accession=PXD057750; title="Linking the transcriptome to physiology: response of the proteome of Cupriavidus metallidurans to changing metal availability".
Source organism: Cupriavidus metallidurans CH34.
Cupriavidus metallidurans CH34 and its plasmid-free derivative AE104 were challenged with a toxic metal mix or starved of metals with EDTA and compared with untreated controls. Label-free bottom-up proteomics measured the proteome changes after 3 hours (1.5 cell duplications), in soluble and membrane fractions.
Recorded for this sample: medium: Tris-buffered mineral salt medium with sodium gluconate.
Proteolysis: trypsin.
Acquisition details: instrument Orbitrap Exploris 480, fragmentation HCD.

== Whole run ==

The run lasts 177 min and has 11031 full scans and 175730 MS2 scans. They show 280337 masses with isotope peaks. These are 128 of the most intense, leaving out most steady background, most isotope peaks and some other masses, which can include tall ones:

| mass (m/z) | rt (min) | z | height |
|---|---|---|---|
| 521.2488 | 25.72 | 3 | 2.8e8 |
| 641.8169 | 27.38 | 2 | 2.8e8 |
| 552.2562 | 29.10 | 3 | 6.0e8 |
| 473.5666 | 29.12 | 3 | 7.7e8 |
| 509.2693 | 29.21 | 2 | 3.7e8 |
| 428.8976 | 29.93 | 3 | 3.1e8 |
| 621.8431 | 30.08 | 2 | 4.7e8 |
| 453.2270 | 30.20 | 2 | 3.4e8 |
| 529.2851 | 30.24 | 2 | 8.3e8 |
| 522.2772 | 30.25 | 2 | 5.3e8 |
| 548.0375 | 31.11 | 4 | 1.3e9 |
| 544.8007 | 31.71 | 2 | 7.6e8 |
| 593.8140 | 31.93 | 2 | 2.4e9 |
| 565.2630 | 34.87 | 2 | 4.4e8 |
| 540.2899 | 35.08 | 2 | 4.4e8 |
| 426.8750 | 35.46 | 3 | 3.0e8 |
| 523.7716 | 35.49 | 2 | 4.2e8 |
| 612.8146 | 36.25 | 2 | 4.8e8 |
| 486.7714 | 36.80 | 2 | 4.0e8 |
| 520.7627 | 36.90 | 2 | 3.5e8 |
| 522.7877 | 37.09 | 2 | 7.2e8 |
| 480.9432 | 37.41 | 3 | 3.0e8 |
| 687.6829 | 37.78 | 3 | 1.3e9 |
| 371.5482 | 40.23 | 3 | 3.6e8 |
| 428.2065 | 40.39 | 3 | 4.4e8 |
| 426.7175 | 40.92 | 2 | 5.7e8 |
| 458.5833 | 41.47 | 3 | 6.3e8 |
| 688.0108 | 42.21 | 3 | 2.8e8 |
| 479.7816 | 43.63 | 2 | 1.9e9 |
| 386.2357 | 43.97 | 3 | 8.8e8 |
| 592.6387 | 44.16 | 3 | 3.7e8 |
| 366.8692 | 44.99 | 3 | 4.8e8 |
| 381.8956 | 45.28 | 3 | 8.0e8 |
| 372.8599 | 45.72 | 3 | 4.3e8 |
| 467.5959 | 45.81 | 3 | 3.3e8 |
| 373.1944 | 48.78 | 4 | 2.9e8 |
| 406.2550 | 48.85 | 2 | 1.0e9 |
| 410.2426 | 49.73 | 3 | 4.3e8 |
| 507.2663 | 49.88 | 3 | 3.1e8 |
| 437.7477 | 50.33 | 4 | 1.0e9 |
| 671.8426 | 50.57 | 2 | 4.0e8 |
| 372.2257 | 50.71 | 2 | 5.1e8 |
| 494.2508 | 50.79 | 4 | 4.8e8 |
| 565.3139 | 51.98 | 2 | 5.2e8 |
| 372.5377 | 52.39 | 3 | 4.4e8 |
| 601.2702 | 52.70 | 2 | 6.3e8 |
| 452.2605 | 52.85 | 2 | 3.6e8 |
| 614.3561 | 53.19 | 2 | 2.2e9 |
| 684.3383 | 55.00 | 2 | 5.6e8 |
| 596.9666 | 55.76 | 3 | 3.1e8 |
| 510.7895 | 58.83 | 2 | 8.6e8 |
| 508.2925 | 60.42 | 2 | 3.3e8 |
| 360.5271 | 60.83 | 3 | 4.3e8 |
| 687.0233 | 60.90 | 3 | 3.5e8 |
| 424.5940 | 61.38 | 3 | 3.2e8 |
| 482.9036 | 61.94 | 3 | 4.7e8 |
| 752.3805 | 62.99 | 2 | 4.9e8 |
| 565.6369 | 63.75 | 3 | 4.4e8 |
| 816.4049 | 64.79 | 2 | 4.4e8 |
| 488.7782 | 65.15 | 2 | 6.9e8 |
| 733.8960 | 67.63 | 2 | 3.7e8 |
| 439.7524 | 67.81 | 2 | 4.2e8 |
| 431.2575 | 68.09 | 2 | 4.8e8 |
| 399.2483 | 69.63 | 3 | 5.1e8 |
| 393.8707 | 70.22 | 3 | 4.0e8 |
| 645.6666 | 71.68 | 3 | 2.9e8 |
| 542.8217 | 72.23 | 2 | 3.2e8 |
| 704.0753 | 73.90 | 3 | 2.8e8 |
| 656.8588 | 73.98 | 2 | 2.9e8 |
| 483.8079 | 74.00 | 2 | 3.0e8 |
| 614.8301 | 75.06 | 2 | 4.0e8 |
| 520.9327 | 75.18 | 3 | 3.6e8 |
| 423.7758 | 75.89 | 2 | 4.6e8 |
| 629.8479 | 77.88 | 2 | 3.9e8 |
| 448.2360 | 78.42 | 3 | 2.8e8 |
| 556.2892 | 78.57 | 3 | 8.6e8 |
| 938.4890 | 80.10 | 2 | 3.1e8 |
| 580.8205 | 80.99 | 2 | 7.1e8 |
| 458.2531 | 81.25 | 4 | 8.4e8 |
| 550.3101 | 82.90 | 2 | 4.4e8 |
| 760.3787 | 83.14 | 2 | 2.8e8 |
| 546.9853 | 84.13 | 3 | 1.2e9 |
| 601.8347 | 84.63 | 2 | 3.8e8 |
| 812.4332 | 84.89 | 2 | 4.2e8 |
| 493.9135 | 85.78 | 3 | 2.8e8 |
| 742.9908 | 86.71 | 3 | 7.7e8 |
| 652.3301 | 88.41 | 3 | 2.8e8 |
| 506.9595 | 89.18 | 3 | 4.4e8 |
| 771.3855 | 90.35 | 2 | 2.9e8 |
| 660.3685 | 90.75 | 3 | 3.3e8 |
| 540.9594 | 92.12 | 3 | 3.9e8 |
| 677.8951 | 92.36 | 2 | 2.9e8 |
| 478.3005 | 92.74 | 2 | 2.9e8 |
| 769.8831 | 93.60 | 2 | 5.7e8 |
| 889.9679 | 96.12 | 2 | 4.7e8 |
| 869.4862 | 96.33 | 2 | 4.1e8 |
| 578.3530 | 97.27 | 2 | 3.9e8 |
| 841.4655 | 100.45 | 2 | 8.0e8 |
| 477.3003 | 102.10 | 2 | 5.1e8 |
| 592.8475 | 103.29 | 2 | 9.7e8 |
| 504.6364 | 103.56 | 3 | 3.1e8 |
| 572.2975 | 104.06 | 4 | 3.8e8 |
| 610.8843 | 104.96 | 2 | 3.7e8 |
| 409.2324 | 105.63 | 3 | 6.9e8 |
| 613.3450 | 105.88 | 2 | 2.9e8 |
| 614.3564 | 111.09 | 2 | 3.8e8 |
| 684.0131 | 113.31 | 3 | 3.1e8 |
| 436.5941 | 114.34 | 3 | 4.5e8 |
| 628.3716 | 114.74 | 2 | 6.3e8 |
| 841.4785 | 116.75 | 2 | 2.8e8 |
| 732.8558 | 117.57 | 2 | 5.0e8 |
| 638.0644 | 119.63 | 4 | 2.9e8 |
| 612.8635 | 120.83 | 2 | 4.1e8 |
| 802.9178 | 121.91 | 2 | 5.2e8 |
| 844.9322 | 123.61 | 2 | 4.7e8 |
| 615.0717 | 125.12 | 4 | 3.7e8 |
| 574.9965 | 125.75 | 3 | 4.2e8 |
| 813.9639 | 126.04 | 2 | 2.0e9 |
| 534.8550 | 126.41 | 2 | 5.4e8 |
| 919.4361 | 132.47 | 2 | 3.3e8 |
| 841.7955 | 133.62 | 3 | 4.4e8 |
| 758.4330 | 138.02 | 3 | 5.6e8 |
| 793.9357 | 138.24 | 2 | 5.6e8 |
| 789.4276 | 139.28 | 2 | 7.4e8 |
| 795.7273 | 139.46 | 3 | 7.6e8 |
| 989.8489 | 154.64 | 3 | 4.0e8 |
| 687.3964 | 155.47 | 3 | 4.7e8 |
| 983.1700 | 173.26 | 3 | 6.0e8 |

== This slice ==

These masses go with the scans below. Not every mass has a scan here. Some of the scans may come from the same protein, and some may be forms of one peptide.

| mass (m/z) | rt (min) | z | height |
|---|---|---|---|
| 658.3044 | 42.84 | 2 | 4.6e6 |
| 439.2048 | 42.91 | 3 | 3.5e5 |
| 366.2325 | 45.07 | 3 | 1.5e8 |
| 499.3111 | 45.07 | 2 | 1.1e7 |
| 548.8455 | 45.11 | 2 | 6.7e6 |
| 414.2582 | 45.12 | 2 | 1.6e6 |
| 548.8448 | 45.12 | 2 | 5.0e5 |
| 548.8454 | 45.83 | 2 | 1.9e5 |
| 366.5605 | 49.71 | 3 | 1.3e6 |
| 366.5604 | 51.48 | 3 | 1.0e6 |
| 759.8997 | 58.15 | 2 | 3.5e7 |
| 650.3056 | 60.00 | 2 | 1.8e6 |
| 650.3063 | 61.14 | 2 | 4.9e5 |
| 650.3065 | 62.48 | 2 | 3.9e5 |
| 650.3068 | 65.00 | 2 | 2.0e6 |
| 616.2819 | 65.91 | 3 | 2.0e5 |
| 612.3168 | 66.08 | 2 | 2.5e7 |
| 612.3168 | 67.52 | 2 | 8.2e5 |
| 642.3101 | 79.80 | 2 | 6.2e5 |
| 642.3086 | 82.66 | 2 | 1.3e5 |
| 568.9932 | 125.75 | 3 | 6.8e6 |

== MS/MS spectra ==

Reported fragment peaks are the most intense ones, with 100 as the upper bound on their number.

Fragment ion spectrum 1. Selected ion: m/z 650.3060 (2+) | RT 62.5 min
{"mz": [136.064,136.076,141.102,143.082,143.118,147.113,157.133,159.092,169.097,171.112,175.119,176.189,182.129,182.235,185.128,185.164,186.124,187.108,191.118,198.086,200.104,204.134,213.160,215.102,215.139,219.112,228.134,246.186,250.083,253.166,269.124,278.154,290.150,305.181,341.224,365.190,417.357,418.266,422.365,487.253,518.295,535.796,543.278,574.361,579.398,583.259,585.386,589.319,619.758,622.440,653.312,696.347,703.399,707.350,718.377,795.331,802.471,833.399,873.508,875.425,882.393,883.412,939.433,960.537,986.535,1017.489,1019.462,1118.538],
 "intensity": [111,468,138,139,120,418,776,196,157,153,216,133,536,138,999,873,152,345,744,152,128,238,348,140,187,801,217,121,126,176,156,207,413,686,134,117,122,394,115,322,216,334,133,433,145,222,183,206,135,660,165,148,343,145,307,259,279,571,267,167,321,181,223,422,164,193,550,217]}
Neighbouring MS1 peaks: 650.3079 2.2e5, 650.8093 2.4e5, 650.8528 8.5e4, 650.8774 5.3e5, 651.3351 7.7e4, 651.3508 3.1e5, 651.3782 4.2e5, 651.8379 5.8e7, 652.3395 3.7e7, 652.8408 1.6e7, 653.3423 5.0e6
Ions assigned: 147.113 -> y1, 365.190 -> y3, 583.259 -> y5, 696.347 -> y6, 882.393 -> y8, 939.433 -> y9, 219.112 -> b2, 290.150 -> b3, 191.118 -> a2
Interpretation: AFAAGADISMM(ox)AK
Estimated probability: 0.80
Runners-up: AFAAGADISM(ox)MAK 0.15
The site of the modification is ambiguous.

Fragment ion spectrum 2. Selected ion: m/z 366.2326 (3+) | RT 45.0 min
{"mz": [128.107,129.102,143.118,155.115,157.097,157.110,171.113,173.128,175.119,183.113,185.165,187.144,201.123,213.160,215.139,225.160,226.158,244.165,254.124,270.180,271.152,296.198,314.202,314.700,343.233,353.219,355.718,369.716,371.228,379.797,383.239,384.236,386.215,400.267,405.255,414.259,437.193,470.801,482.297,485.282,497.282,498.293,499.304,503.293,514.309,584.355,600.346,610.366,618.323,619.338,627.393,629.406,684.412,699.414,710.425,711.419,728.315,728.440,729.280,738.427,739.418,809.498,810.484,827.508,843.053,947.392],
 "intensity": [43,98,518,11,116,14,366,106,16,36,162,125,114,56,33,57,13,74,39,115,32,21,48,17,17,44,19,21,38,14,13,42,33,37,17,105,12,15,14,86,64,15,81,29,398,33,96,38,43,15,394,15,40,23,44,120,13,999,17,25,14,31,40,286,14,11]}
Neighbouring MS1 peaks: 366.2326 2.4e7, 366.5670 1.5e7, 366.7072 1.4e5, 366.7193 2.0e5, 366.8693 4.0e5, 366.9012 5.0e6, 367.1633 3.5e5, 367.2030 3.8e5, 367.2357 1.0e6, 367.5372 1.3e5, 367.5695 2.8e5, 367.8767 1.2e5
Ions assigned: 244.165 -> y2, 400.267 -> y3, 514.309 -> y4, 627.393 -> y5, 314.202 -> y5++, 728.440 -> y6, 827.508 -> y7, 414.259 -> y7++, 470.801 -> y8++, 157.097 -> b2, 270.180 -> b3, 383.239 -> y3-NH3, 497.282 -> y4-NH3, 610.366 -> y5-NH3, 710.425 -> y6-H2O, 711.419 -> y6-NH3, 355.718 -> y6-H2O++, 809.498 -> y7-H2O, 810.484 -> y7-NH3, 405.255 -> y7-H2O++, 129.102 -> a2, 143.118 -> internal-GL-CO, 171.113 -> internal-GL, 173.128 -> internal-VT-CO, 183.113 -> internal-VT-H2O, 185.165 -> internal-LV-CO, 187.144 -> internal-TL-CO, 201.123 -> internal-VT, 213.160 -> internal-LV, 215.139 -> internal-TL, 271.152 -> internal-NR, 371.228 -> internal-GLVT, 384.236 -> internal-LNR, 485.282 -> internal-TLNR
Interpretation: VGLVTLNRPK
Estimated probability: 0.99

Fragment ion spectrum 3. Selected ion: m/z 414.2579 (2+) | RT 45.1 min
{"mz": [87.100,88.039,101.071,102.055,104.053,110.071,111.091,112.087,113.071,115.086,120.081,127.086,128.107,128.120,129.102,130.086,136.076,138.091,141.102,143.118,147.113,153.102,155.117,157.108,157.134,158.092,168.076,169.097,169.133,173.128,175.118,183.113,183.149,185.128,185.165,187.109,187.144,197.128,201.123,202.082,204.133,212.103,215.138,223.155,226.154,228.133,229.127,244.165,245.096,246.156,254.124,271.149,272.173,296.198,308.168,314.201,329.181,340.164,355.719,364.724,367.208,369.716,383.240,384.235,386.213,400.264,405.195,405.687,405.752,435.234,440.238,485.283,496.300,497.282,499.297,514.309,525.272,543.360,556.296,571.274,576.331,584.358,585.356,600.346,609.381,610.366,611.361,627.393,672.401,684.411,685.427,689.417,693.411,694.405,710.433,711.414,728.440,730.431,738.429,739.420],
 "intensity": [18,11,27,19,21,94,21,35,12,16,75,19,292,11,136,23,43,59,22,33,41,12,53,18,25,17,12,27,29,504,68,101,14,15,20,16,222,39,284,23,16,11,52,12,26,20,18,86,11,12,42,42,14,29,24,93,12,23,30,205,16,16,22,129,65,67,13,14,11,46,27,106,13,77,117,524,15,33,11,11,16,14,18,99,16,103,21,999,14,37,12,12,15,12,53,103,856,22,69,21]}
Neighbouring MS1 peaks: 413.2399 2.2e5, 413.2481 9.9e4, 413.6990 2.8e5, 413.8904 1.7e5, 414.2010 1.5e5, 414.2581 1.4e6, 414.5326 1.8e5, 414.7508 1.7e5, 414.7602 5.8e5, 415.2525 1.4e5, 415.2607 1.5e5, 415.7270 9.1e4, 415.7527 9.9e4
Against scan 2, this peptide measures about 269.17 Da lighter. Recurring here: that scan's y2, y3, y4, y5, y5++ and y6.
Ions assigned: 147.113 -> y1, 244.165 -> y2, 400.264 -> y3, 514.309 -> y4, 627.393 -> y5, 314.201 -> y5++, 728.440 -> y6, 364.724 -> y6++, 201.123 -> b2, 129.102 -> y1-H2O, 130.086 -> y1-NH3, 226.154 -> y2-H2O, 383.240 -> y3-NH3, 496.300 -> y4-H2O, 497.282 -> y4-NH3, 610.366 -> y5-NH3, 710.433 -> y6-H2O, 711.414 -> y6-NH3, 355.719 -> y6-H2O++, 183.113 -> b2-H2O, 296.198 -> b3-H2O, 173.128 -> a2, 187.144 -> internal-TL-CO, 197.128 -> internal-TL-H2O, 215.138 -> internal-TL, 228.133 -> internal-LN, 271.149 -> internal-NR, 329.181 -> internal-TLN, 384.235 -> internal-LNR, 485.283 -> internal-TLNR, 112.087 -> R-NH3 immonium
Interpretation: VTLNRPK
Estimated probability: 0.99

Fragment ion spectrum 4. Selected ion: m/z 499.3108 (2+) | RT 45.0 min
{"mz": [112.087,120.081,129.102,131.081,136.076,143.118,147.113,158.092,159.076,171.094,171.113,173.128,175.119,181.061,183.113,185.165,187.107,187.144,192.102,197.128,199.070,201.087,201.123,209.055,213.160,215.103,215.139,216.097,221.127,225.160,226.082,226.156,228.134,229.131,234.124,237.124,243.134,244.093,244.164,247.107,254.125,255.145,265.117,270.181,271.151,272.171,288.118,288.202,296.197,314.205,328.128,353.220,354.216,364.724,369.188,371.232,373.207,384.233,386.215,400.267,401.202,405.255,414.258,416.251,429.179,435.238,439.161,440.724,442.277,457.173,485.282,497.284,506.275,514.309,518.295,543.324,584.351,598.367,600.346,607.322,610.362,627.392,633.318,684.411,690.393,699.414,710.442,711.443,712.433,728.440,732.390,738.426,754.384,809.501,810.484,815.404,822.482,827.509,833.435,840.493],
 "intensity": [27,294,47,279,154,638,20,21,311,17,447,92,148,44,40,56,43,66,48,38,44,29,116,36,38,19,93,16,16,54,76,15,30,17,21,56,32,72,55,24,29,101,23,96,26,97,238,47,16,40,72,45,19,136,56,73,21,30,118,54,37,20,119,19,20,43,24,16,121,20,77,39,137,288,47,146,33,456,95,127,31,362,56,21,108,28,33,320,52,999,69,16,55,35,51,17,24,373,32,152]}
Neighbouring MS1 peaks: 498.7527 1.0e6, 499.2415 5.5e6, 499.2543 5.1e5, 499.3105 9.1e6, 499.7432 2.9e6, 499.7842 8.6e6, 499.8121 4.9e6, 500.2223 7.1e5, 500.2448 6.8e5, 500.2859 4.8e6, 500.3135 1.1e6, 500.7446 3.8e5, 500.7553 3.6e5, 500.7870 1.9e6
Compared with scan 2, this peptide measures about 99.07 Da lighter. The two peak together, so the shorter may have broken off the longer in the ion source. Recurring here: that scan's y2, y3, y4, y5, y6, y7 and y7++. Moved by the same mass: scan 2's b3 to 171.113 (b2 here).
Ions assigned: 147.113 -> y1, 244.164 -> y2, 400.267 -> y3, 514.309 -> y4, 627.392 -> y5, 728.440 -> y6, 364.724 -> y6++, 827.509 -> y7, 414.258 -> y7++, 171.113 -> b2, 270.181 -> b3, 371.232 -> b4, 129.102 -> y1-H2O, 226.156 -> y2-H2O, 497.284 -> y4-NH3, 610.362 -> y5-NH3, 809.501 -> y7-H2O, 810.484 -> y7-NH3, 405.255 -> y7-H2O++, 353.220 -> b4-H2O, 143.118 -> a2, 173.128 -> internal-VT-CO, 183.113 -> internal-VT-H2O, 185.165 -> internal-LV-CO, 187.144 -> internal-TL-CO, 197.128 -> internal-TL-H2O, 201.123 -> internal-VT, 213.160 -> internal-LV, 215.139 -> internal-TL, 228.134 -> internal-LN, 271.151 -> internal-NR, 296.197 -> internal-LVT-H2O, 314.205 -> internal-LVT, 384.233 -> internal-LNR, 485.282 -> internal-TLNR, 112.087 -> R-NH3 immonium
Interpretation: GLVTLNRPK
Estimated probability: 0.99

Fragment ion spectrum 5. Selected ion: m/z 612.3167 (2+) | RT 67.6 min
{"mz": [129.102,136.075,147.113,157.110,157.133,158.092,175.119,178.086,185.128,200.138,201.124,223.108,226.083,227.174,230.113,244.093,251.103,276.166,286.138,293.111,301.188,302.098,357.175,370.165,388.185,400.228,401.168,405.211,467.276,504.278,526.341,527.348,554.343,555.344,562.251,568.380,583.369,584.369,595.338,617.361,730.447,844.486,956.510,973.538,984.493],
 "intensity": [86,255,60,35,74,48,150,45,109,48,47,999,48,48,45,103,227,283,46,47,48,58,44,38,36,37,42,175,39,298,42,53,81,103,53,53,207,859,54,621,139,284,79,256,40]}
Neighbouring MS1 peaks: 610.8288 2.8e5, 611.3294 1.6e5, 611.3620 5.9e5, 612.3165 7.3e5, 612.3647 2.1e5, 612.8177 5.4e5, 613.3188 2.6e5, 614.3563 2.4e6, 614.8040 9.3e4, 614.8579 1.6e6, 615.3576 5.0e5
Ions assigned: 175.119 -> y1, 276.166 -> y2, 405.211 -> y3, 504.278 -> y4, 617.361 -> y5, 730.447 -> y6, 844.486 -> y7, 973.538 -> y8, 251.103 -> b2, 157.110 -> y1-H2O, 158.092 -> y1-NH3, 388.185 -> y3-NH3, 956.510 -> y8-NH3, 223.108 -> a2, 226.083 -> internal-EN-H2O, 227.174 -> internal-IL, 244.093 -> internal-EN, 293.111 -> internal-YE, 357.175 -> internal-ENI, 136.075 -> Y immonium
Interpretation: SYENILVETR
Estimated probability: 0.99

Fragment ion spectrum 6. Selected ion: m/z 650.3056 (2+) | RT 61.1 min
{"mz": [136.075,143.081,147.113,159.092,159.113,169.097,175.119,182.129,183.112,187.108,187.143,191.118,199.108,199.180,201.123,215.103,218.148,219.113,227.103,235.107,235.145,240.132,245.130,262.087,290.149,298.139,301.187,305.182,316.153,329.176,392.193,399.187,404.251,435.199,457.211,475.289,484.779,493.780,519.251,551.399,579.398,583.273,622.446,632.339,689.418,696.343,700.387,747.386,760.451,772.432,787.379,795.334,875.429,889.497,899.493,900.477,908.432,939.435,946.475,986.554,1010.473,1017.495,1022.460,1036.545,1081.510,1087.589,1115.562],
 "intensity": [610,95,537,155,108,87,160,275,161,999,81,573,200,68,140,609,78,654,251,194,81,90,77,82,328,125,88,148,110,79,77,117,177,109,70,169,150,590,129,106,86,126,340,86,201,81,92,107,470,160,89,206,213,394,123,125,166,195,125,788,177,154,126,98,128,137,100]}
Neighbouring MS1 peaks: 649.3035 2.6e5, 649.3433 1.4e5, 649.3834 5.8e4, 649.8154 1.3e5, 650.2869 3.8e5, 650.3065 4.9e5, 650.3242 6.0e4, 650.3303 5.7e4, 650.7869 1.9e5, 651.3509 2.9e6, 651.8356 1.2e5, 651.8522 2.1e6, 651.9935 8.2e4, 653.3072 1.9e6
Ions assigned: 147.113 -> y1, 218.148 -> y2, 696.343 -> y6, 939.435 -> y9, 1010.473 -> y10, 1081.510 -> y11, 219.113 -> b2, 290.149 -> b3, 201.123 -> y2-NH3, 632.339 -> y6-CH4SO, 875.429 -> y9-CH4SO, 191.118 -> a2, 298.139 -> internal-DIS-H2O, 316.153 -> internal-DIS
Interpretation: AFAAGADISM(ox)MAK
Estimated probability: 0.55
Runners-up: AFAAGADISMM(ox)AK 0.40
The site of the modification is ambiguous.

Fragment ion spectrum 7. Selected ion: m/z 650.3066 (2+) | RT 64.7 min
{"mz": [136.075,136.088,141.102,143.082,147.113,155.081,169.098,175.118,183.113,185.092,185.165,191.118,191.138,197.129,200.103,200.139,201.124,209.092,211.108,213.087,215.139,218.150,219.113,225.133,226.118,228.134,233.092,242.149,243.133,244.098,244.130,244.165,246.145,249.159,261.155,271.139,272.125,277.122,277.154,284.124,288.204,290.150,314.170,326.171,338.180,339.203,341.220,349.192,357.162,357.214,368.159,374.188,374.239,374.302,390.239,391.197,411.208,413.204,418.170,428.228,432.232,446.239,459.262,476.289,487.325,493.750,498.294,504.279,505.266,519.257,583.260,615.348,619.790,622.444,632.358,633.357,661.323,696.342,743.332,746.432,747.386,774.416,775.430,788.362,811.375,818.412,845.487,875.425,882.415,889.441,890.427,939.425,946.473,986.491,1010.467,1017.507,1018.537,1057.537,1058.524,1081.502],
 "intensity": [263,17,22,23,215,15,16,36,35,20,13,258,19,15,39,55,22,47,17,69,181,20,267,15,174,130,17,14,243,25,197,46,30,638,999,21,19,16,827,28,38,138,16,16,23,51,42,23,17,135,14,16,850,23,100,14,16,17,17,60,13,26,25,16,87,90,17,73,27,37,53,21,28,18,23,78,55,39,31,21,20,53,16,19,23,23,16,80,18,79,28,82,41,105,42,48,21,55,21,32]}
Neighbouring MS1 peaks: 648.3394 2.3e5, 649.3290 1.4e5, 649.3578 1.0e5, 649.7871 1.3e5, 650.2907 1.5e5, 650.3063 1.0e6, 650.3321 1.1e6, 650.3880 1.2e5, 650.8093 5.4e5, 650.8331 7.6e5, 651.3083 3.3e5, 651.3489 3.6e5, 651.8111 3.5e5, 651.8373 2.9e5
Ions assigned: 147.113 -> y1, 218.150 -> y2, 349.192 -> y3, 583.260 -> y5, 696.342 -> y6, 811.375 -> y7, 882.415 -> y8, 939.425 -> y9, 1010.467 -> y10, 1081.502 -> y11, 219.113 -> b2, 290.150 -> b3, 200.139 -> y2-H2O, 201.124 -> y2-NH3, 519.257 -> y5-CH4SO, 818.412 -> y8-CH4SO, 875.425 -> y9-CH4SO, 946.473 -> y10-CH4SO, 1017.507 -> y11-CH4SO, 191.118 -> a2
Interpretation: AFAAGADISM(ox)MAK
Estimated probability: 0.80
Runners-up: AFAAGADISMM(ox)AK 0.05
The site of the modification is ambiguous.

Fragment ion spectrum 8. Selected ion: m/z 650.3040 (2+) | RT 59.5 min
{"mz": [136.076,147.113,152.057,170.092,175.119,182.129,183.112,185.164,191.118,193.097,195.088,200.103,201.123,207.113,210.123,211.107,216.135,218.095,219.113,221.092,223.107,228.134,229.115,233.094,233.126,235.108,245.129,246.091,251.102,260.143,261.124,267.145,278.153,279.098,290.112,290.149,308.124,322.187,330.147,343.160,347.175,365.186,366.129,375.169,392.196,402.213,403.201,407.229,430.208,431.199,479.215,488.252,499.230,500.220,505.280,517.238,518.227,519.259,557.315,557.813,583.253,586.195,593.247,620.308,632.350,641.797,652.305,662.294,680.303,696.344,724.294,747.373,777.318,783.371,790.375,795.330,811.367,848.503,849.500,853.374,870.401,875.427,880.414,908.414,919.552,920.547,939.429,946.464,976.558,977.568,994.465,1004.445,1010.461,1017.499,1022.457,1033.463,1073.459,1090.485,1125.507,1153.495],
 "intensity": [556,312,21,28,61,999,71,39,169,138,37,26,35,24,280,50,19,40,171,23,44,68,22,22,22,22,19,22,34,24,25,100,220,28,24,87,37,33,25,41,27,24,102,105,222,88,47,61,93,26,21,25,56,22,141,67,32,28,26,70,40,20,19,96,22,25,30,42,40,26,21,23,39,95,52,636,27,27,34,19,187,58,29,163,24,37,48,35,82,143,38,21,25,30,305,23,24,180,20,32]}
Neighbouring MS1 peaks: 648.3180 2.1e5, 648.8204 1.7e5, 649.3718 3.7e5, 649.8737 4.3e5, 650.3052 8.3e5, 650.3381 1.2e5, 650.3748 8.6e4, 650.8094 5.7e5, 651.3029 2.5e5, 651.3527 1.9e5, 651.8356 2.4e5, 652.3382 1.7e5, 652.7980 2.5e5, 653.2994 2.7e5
Ions assigned: 147.113 -> y1, 365.186 -> y3, 583.253 -> y5, 696.344 -> y6, 811.367 -> y7, 939.429 -> y9, 1010.461 -> y10, 219.113 -> b2, 290.149 -> b3, 1153.495 -> b12, 201.123 -> y2-NH3, 347.175 -> y3-H2O, 519.259 -> y5-CH4SO, 747.373 -> y7-CH4SO, 875.427 -> y9-CH4SO, 946.464 -> y10-CH4SO, 1017.499 -> y11-CH4SO, 191.118 -> a2, 1125.507 -> a12, 641.797 -> p-NH3++
Interpretation: AFAAGADISMM(ox)AK
Estimated probability: 0.85
Runners-up: something unlisted 0.15

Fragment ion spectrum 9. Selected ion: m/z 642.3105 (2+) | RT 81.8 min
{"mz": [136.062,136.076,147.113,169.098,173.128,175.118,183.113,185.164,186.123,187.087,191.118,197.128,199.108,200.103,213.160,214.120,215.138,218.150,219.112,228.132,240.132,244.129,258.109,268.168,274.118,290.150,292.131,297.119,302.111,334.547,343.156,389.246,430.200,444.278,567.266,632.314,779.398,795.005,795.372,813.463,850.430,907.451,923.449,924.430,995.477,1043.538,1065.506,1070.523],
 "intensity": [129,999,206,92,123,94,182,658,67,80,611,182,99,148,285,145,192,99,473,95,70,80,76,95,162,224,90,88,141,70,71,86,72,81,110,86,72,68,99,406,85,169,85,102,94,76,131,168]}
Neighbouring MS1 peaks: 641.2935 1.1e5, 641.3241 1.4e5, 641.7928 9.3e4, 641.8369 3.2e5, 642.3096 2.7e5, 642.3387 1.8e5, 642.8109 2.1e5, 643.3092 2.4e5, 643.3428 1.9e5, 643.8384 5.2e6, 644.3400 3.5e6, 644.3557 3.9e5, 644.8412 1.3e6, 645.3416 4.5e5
Against scan 8, the neutral mass is about 15.99 Da lighter. Shared peaks include scan 8's b2, b3 and y1. Shifted by that mass: scan 8's y5 to 567.266, y7 to 795.372.
Ions assigned: 147.113 -> y1, 218.150 -> y2, 567.266 -> y5, 795.372 -> y7, 1065.506 -> y11, 219.112 -> b2, 290.150 -> b3, 191.118 -> a2, 200.103 -> internal-AAG
Interpretation: AFAAGADISMMAK
Estimated probability: 0.99

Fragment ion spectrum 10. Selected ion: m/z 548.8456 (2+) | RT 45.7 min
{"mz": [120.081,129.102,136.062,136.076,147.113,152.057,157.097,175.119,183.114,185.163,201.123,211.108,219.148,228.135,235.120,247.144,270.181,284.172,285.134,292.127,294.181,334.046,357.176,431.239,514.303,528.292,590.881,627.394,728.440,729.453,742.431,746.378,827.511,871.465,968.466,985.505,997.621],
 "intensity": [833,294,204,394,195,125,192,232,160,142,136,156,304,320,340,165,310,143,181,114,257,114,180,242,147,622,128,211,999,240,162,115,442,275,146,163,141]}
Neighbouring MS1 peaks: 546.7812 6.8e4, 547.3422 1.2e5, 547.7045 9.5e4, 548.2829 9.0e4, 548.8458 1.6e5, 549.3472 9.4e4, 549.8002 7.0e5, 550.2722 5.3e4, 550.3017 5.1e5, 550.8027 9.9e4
The same neutral mass as scan 2, at another charge. Shared peaks include that scan's b2, b3, y4, y5, y6 and y7.
Ions assigned: 147.113 -> y1, 514.303 -> y4, 627.394 -> y5, 728.440 -> y6, 827.511 -> y7, 997.621 -> y9, 157.097 -> b2, 270.181 -> b3, 129.102 -> a2
Interpretation: VGLVTLNRPK
Estimated probability: 0.99

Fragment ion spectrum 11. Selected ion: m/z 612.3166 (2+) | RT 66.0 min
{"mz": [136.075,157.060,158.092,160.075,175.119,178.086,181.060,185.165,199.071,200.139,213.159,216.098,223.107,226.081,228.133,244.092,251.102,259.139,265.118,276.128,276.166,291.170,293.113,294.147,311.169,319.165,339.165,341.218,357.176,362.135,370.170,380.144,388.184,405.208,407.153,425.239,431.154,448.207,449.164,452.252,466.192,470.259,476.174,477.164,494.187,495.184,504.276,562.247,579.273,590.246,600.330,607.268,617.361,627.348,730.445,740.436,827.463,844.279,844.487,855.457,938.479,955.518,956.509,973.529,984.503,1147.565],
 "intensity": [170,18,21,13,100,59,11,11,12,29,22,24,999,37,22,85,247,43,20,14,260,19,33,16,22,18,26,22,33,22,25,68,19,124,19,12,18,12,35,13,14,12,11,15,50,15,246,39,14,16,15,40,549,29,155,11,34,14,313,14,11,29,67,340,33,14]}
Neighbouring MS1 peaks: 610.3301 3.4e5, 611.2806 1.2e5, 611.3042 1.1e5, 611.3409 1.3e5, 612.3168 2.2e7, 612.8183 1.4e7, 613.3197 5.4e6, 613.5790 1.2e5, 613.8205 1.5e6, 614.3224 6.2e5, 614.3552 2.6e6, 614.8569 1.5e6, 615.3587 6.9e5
The same precursor as scan 5, but 2 min earlier. Recurring here: that scan's y1, y2, y3, y4, y5, y6, y7 and y8.
Ions assigned: 175.119 -> y1, 276.166 -> y2, 405.208 -> y3, 504.276 -> y4, 617.361 -> y5, 730.445 -> y6, 844.487 -> y7, 973.529 -> y8, 251.102 -> b2, 380.144 -> b3, 494.187 -> b4, 607.268 -> b5, 158.092 -> y1-NH3, 259.139 -> y2-NH3, 388.184 -> y3-NH3, 600.330 -> y5-NH3, 827.463 -> y7-NH3, 955.518 -> y8-H2O, 956.509 -> y8-NH3, 362.135 -> b3-H2O, 476.174 -> b4-H2O, 477.164 -> b4-NH3, 590.246 -> b5-NH3, 223.107 -> a2, 466.192 -> a4, 579.273 -> a5, 185.165 -> internal-LV-CO, 200.139 -> internal-NI-CO, 213.159 -> internal-LV, 216.098 -> internal-EN-CO, 226.081 -> internal-EN-H2O, 228.133 -> internal-NI, 244.092 -> internal-EN, 265.118 -> internal-YE-CO, 293.113 -> internal-YE, 339.165 -> internal-ENI-H2O, 341.218 -> internal-NIL, 357.176 -> internal-ENI, 407.153 -> internal-YEN, 470.259 -> internal-ENIL, 136.075 -> Y immonium
Interpretation: SYENILVETR
Estimated probability: 0.99

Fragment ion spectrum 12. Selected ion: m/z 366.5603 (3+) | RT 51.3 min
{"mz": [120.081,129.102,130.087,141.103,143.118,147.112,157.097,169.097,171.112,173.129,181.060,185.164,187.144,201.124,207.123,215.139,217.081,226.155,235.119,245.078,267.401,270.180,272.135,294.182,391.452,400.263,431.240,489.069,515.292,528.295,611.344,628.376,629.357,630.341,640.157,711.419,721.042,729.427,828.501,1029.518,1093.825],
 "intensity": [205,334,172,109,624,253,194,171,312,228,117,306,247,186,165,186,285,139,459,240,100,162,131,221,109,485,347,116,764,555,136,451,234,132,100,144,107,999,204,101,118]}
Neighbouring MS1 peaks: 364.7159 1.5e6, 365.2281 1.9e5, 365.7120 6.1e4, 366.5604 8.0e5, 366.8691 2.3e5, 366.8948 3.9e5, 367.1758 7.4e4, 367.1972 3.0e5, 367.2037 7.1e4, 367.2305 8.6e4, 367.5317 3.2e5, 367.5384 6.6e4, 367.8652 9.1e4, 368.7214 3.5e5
Relative to scan 10, the neutral mass is about 0.98 Da heavier. Shared peaks include that scan's b2, b3 and y1. Shifted by that mass: scan 10's y4 to 515.292, y5 to 628.376, y6 to 729.427, y7 to 828.501.
Ions assigned: 147.112 -> y1, 400.263 -> y3, 515.292 -> y4, 628.376 -> y5, 729.427 -> y6, 828.501 -> y7, 157.097 -> b2, 270.180 -> b3, 130.087 -> y1-NH3, 226.155 -> y2-H2O, 611.344 -> y5-NH3, 711.419 -> y6-H2O, 129.102 -> a2, 143.118 -> internal-GL-CO, 171.112 -> internal-GL, 173.129 -> internal-VT-CO, 187.144 -> internal-TL-CO, 201.124 -> internal-VT, 215.139 -> internal-TL, 272.135 -> internal-N(deam)R
Interpretation: VGLVTLN(deam)RPK
Estimated probability: 0.99

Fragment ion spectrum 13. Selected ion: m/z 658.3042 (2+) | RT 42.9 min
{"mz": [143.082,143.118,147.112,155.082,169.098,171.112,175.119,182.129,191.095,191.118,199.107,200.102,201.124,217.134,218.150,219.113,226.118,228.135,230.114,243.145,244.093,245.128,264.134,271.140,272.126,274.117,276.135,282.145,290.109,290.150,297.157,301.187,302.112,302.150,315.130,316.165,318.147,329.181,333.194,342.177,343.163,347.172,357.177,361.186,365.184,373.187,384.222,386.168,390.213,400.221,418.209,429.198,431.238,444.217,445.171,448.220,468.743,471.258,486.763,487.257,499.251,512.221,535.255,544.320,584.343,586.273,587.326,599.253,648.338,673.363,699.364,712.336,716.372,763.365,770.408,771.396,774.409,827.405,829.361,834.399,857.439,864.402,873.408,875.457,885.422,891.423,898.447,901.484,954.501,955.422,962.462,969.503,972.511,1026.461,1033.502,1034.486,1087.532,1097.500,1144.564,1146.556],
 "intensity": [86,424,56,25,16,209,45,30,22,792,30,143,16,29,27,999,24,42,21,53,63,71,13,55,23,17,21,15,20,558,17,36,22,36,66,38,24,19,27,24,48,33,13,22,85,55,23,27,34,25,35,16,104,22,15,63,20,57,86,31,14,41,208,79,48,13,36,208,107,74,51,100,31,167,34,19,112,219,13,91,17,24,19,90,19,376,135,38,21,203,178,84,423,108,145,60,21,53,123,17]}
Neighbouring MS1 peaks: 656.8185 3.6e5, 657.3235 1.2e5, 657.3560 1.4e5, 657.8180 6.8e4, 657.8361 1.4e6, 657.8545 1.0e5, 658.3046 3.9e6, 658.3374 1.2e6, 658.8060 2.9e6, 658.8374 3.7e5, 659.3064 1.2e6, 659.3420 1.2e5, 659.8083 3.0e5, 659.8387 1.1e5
Compared with scan 8, this peptide measures about 16.00 Da heavier. Recurring here: scan 8's b2, b3, y1 and y3. Shifted by that mass: that scan's y5 to 599.253, y6 to 712.336, y9 to 955.422, y10 to 1026.461.
Ions assigned: 147.112 -> y1, 218.150 -> y2, 365.184 -> y3, 512.221 -> y4, 599.253 -> y5, 712.336 -> y6, 955.422 -> y9, 1026.461 -> y10, 1097.500 -> y11, 219.113 -> b2, 290.150 -> b3, 361.186 -> b4, 418.209 -> b5, 201.124 -> y2-NH3, 301.187 -> y3-CH4SO, 347.172 -> y3-H2O, 448.220 -> y4-CH4SO, 535.255 -> y5-CH4SO, 648.338 -> y6-CH4SO, 763.365 -> y7-CH4SO, 834.399 -> y8-CH4SO, 891.423 -> y9-CH4SO, 962.462 -> y10-CH4SO, 1033.502 -> y11-CH4SO, 191.118 -> a2, 333.194 -> a4, 390.213 -> a5, 200.102 -> internal-AAG, 244.093 -> internal-GAD, 271.140 -> internal-AAGA, 315.130 -> internal-AGAD, 357.177 -> internal-GADI
Interpretation: AFAAGADISM(ox)M(ox)AK
Estimated probability: 0.99
Further peaks fit a co-eluting peptide: AVGDPTTELGQAR/2 at m/z 657.84, with 171.112 -> b2, 175.119 -> y1, 228.135 -> b3, 343.163 -> b4, 431.238 -> y4, 544.320 -> y5, 673.363 -> y6, 774.409 -> y7, 875.457 -> y8, 972.511 -> y9, 1087.532 -> y10, 1144.564 -> y11

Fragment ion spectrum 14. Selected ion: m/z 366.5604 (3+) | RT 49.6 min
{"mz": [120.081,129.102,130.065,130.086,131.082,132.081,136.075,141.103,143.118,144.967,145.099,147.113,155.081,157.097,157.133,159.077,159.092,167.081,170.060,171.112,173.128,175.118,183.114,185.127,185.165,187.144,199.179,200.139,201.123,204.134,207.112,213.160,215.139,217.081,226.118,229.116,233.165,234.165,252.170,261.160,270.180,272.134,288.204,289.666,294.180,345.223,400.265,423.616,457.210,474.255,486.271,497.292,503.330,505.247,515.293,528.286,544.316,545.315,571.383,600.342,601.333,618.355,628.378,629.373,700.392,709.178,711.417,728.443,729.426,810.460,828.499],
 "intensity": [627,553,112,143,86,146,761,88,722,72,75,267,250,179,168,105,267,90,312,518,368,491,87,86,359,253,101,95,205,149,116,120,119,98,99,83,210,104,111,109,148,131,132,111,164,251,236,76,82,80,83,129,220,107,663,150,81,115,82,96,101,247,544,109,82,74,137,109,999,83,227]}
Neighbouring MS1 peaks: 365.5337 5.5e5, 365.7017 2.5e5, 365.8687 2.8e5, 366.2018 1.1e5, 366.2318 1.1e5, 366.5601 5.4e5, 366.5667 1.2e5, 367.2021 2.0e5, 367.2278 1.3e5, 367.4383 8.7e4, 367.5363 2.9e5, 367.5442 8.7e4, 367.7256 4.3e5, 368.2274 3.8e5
Same precursor as scan 12, but 2 min earlier. The peaks in common include scan 12's b2, b3, y1, y3, y4, y5, y6 and y7.
Ions assigned: 147.113 -> y1, 400.265 -> y3, 515.293 -> y4, 628.378 -> y5, 729.426 -> y6, 828.499 -> y7, 157.097 -> b2, 270.180 -> b3, 130.086 -> y1-NH3, 711.417 -> y6-H2O, 252.170 -> b3-H2O, 129.102 -> a2, 486.271 -> internal-TLN(deam)R
Interpretation: VGLVTLN(deam)RPK
Estimated probability: 0.99

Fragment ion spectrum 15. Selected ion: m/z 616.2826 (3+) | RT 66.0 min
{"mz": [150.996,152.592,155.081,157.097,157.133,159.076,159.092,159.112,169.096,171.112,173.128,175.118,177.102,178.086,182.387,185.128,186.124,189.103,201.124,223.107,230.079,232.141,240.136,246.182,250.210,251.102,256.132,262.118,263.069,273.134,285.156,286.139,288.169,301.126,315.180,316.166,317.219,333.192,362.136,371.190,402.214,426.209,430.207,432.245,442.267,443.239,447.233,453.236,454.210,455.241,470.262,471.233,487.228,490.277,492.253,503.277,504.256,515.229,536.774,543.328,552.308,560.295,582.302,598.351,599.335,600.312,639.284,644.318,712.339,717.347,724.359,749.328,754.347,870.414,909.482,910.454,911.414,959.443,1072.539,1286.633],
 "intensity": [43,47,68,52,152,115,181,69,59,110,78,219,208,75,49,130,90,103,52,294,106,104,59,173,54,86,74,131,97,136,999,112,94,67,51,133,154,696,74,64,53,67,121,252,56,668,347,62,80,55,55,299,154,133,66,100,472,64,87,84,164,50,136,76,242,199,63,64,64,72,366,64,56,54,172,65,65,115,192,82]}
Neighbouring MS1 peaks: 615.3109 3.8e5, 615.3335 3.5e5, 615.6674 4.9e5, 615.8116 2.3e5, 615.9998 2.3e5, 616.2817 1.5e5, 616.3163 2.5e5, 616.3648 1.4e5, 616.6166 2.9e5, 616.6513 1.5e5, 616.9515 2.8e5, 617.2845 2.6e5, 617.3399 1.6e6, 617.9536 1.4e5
Ions assigned: 175.118 -> y1, 552.308 -> y4, 724.359 -> y6, 909.482 -> y7, 455.241 -> y7++, 1072.539 -> y8, 536.774 -> y8++, 1286.633 -> y10, 251.102 -> b2, 186.124 -> y3-H2O++, 223.107 -> a2
Interpretation: YSYM(ox)DVYK(cam)GDYITR
Estimated probability: 0.75
Runners-up: something unlisted 0.25

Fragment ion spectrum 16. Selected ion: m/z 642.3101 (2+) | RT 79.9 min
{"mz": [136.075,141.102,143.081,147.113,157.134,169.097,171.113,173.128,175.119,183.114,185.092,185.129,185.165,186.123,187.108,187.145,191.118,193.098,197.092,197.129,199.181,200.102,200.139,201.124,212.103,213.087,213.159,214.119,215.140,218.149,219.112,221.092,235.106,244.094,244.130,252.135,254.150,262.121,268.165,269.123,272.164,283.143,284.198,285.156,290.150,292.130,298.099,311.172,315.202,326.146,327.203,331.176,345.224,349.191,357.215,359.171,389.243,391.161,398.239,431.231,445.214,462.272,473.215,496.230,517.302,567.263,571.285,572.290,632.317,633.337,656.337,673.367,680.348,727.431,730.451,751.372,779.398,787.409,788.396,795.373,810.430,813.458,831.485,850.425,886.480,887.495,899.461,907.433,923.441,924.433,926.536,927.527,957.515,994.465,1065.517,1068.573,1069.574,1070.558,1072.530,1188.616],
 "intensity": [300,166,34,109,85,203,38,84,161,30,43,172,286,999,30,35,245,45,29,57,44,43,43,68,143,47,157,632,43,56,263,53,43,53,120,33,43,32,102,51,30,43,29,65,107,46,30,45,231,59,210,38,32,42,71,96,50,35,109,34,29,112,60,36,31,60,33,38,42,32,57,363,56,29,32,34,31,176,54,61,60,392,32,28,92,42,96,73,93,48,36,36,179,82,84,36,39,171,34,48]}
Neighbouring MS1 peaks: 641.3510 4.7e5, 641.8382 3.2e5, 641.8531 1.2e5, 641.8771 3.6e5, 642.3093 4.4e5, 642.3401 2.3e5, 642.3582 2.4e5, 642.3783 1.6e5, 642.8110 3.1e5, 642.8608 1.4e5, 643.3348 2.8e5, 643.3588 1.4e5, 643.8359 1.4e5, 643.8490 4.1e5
Same precursor as scan 9, but 2 min earlier. The peaks in common include scan 9's b2, b3, y1, y2, y5, y7 and y11.
Ions assigned: 147.113 -> y1, 218.149 -> y2, 349.191 -> y3, 567.263 -> y5, 680.348 -> y6, 795.373 -> y7, 923.441 -> y9, 994.465 -> y10, 1065.517 -> y11, 219.112 -> b2, 290.150 -> b3, 200.139 -> y2-H2O, 201.124 -> y2-NH3, 191.118 -> a2
Interpretation: AFAAGADISMMAK
Estimated probability: 0.90

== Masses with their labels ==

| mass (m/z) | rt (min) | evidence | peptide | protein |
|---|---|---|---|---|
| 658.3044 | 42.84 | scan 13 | AFAAGADISM(ox)M(ox)AK | paaF |
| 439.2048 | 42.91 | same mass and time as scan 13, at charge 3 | AFAAGADISM(ox)M(ox)AK | paaF |
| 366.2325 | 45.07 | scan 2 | VGLVTLNRPK | paaF |
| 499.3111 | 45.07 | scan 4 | GLVTLNRPK | paaF |
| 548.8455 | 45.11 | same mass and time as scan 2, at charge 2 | VGLVTLNRPK | paaF |
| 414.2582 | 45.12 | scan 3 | VTLNRPK | paaF |
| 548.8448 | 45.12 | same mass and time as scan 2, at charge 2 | VGLVTLNRPK | paaF |
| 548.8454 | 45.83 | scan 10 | VGLVTLNRPK | paaF |
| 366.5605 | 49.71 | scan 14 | VGLVTLN(deam)RPK | paaF |
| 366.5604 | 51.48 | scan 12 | VGLVTLN(deam)RPK | paaF |
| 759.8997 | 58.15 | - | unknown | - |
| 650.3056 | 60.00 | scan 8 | AFAAGADISMM(ox)AK | paaF |
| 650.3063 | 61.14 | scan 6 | AFAAGADISM(ox)MAK (site uncertain) | paaF |
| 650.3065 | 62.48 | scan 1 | AFAAGADISMM(ox)AK (site uncertain) | paaF |
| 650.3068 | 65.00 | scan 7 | AFAAGADISM(ox)MAK (site uncertain) | paaF |
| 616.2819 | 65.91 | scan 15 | YSYM(ox)DVYK(cam)GDYITR (uncertain) | paaF, if the peptide is right |
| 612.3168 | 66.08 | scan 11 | SYENILVETR | paaF |
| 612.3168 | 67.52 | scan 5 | SYENILVETR | paaF |
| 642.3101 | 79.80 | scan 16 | AFAAGADISMMAK | paaF |
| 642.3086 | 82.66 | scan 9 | AFAAGADISMMAK | paaF |
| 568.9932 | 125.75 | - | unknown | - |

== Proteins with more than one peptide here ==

- Scans 1, 2, 3, 4, 5, 6, 7, 8, 9, 10, 11, 12, 13, 14 and 16: 5 peptides of enoyl-CoA hydratase (paaF, Q1LIJ2). These scans cover residues 2-11, 14-23 and 60-72 of its 258 residues. Scan 15 may belong here too.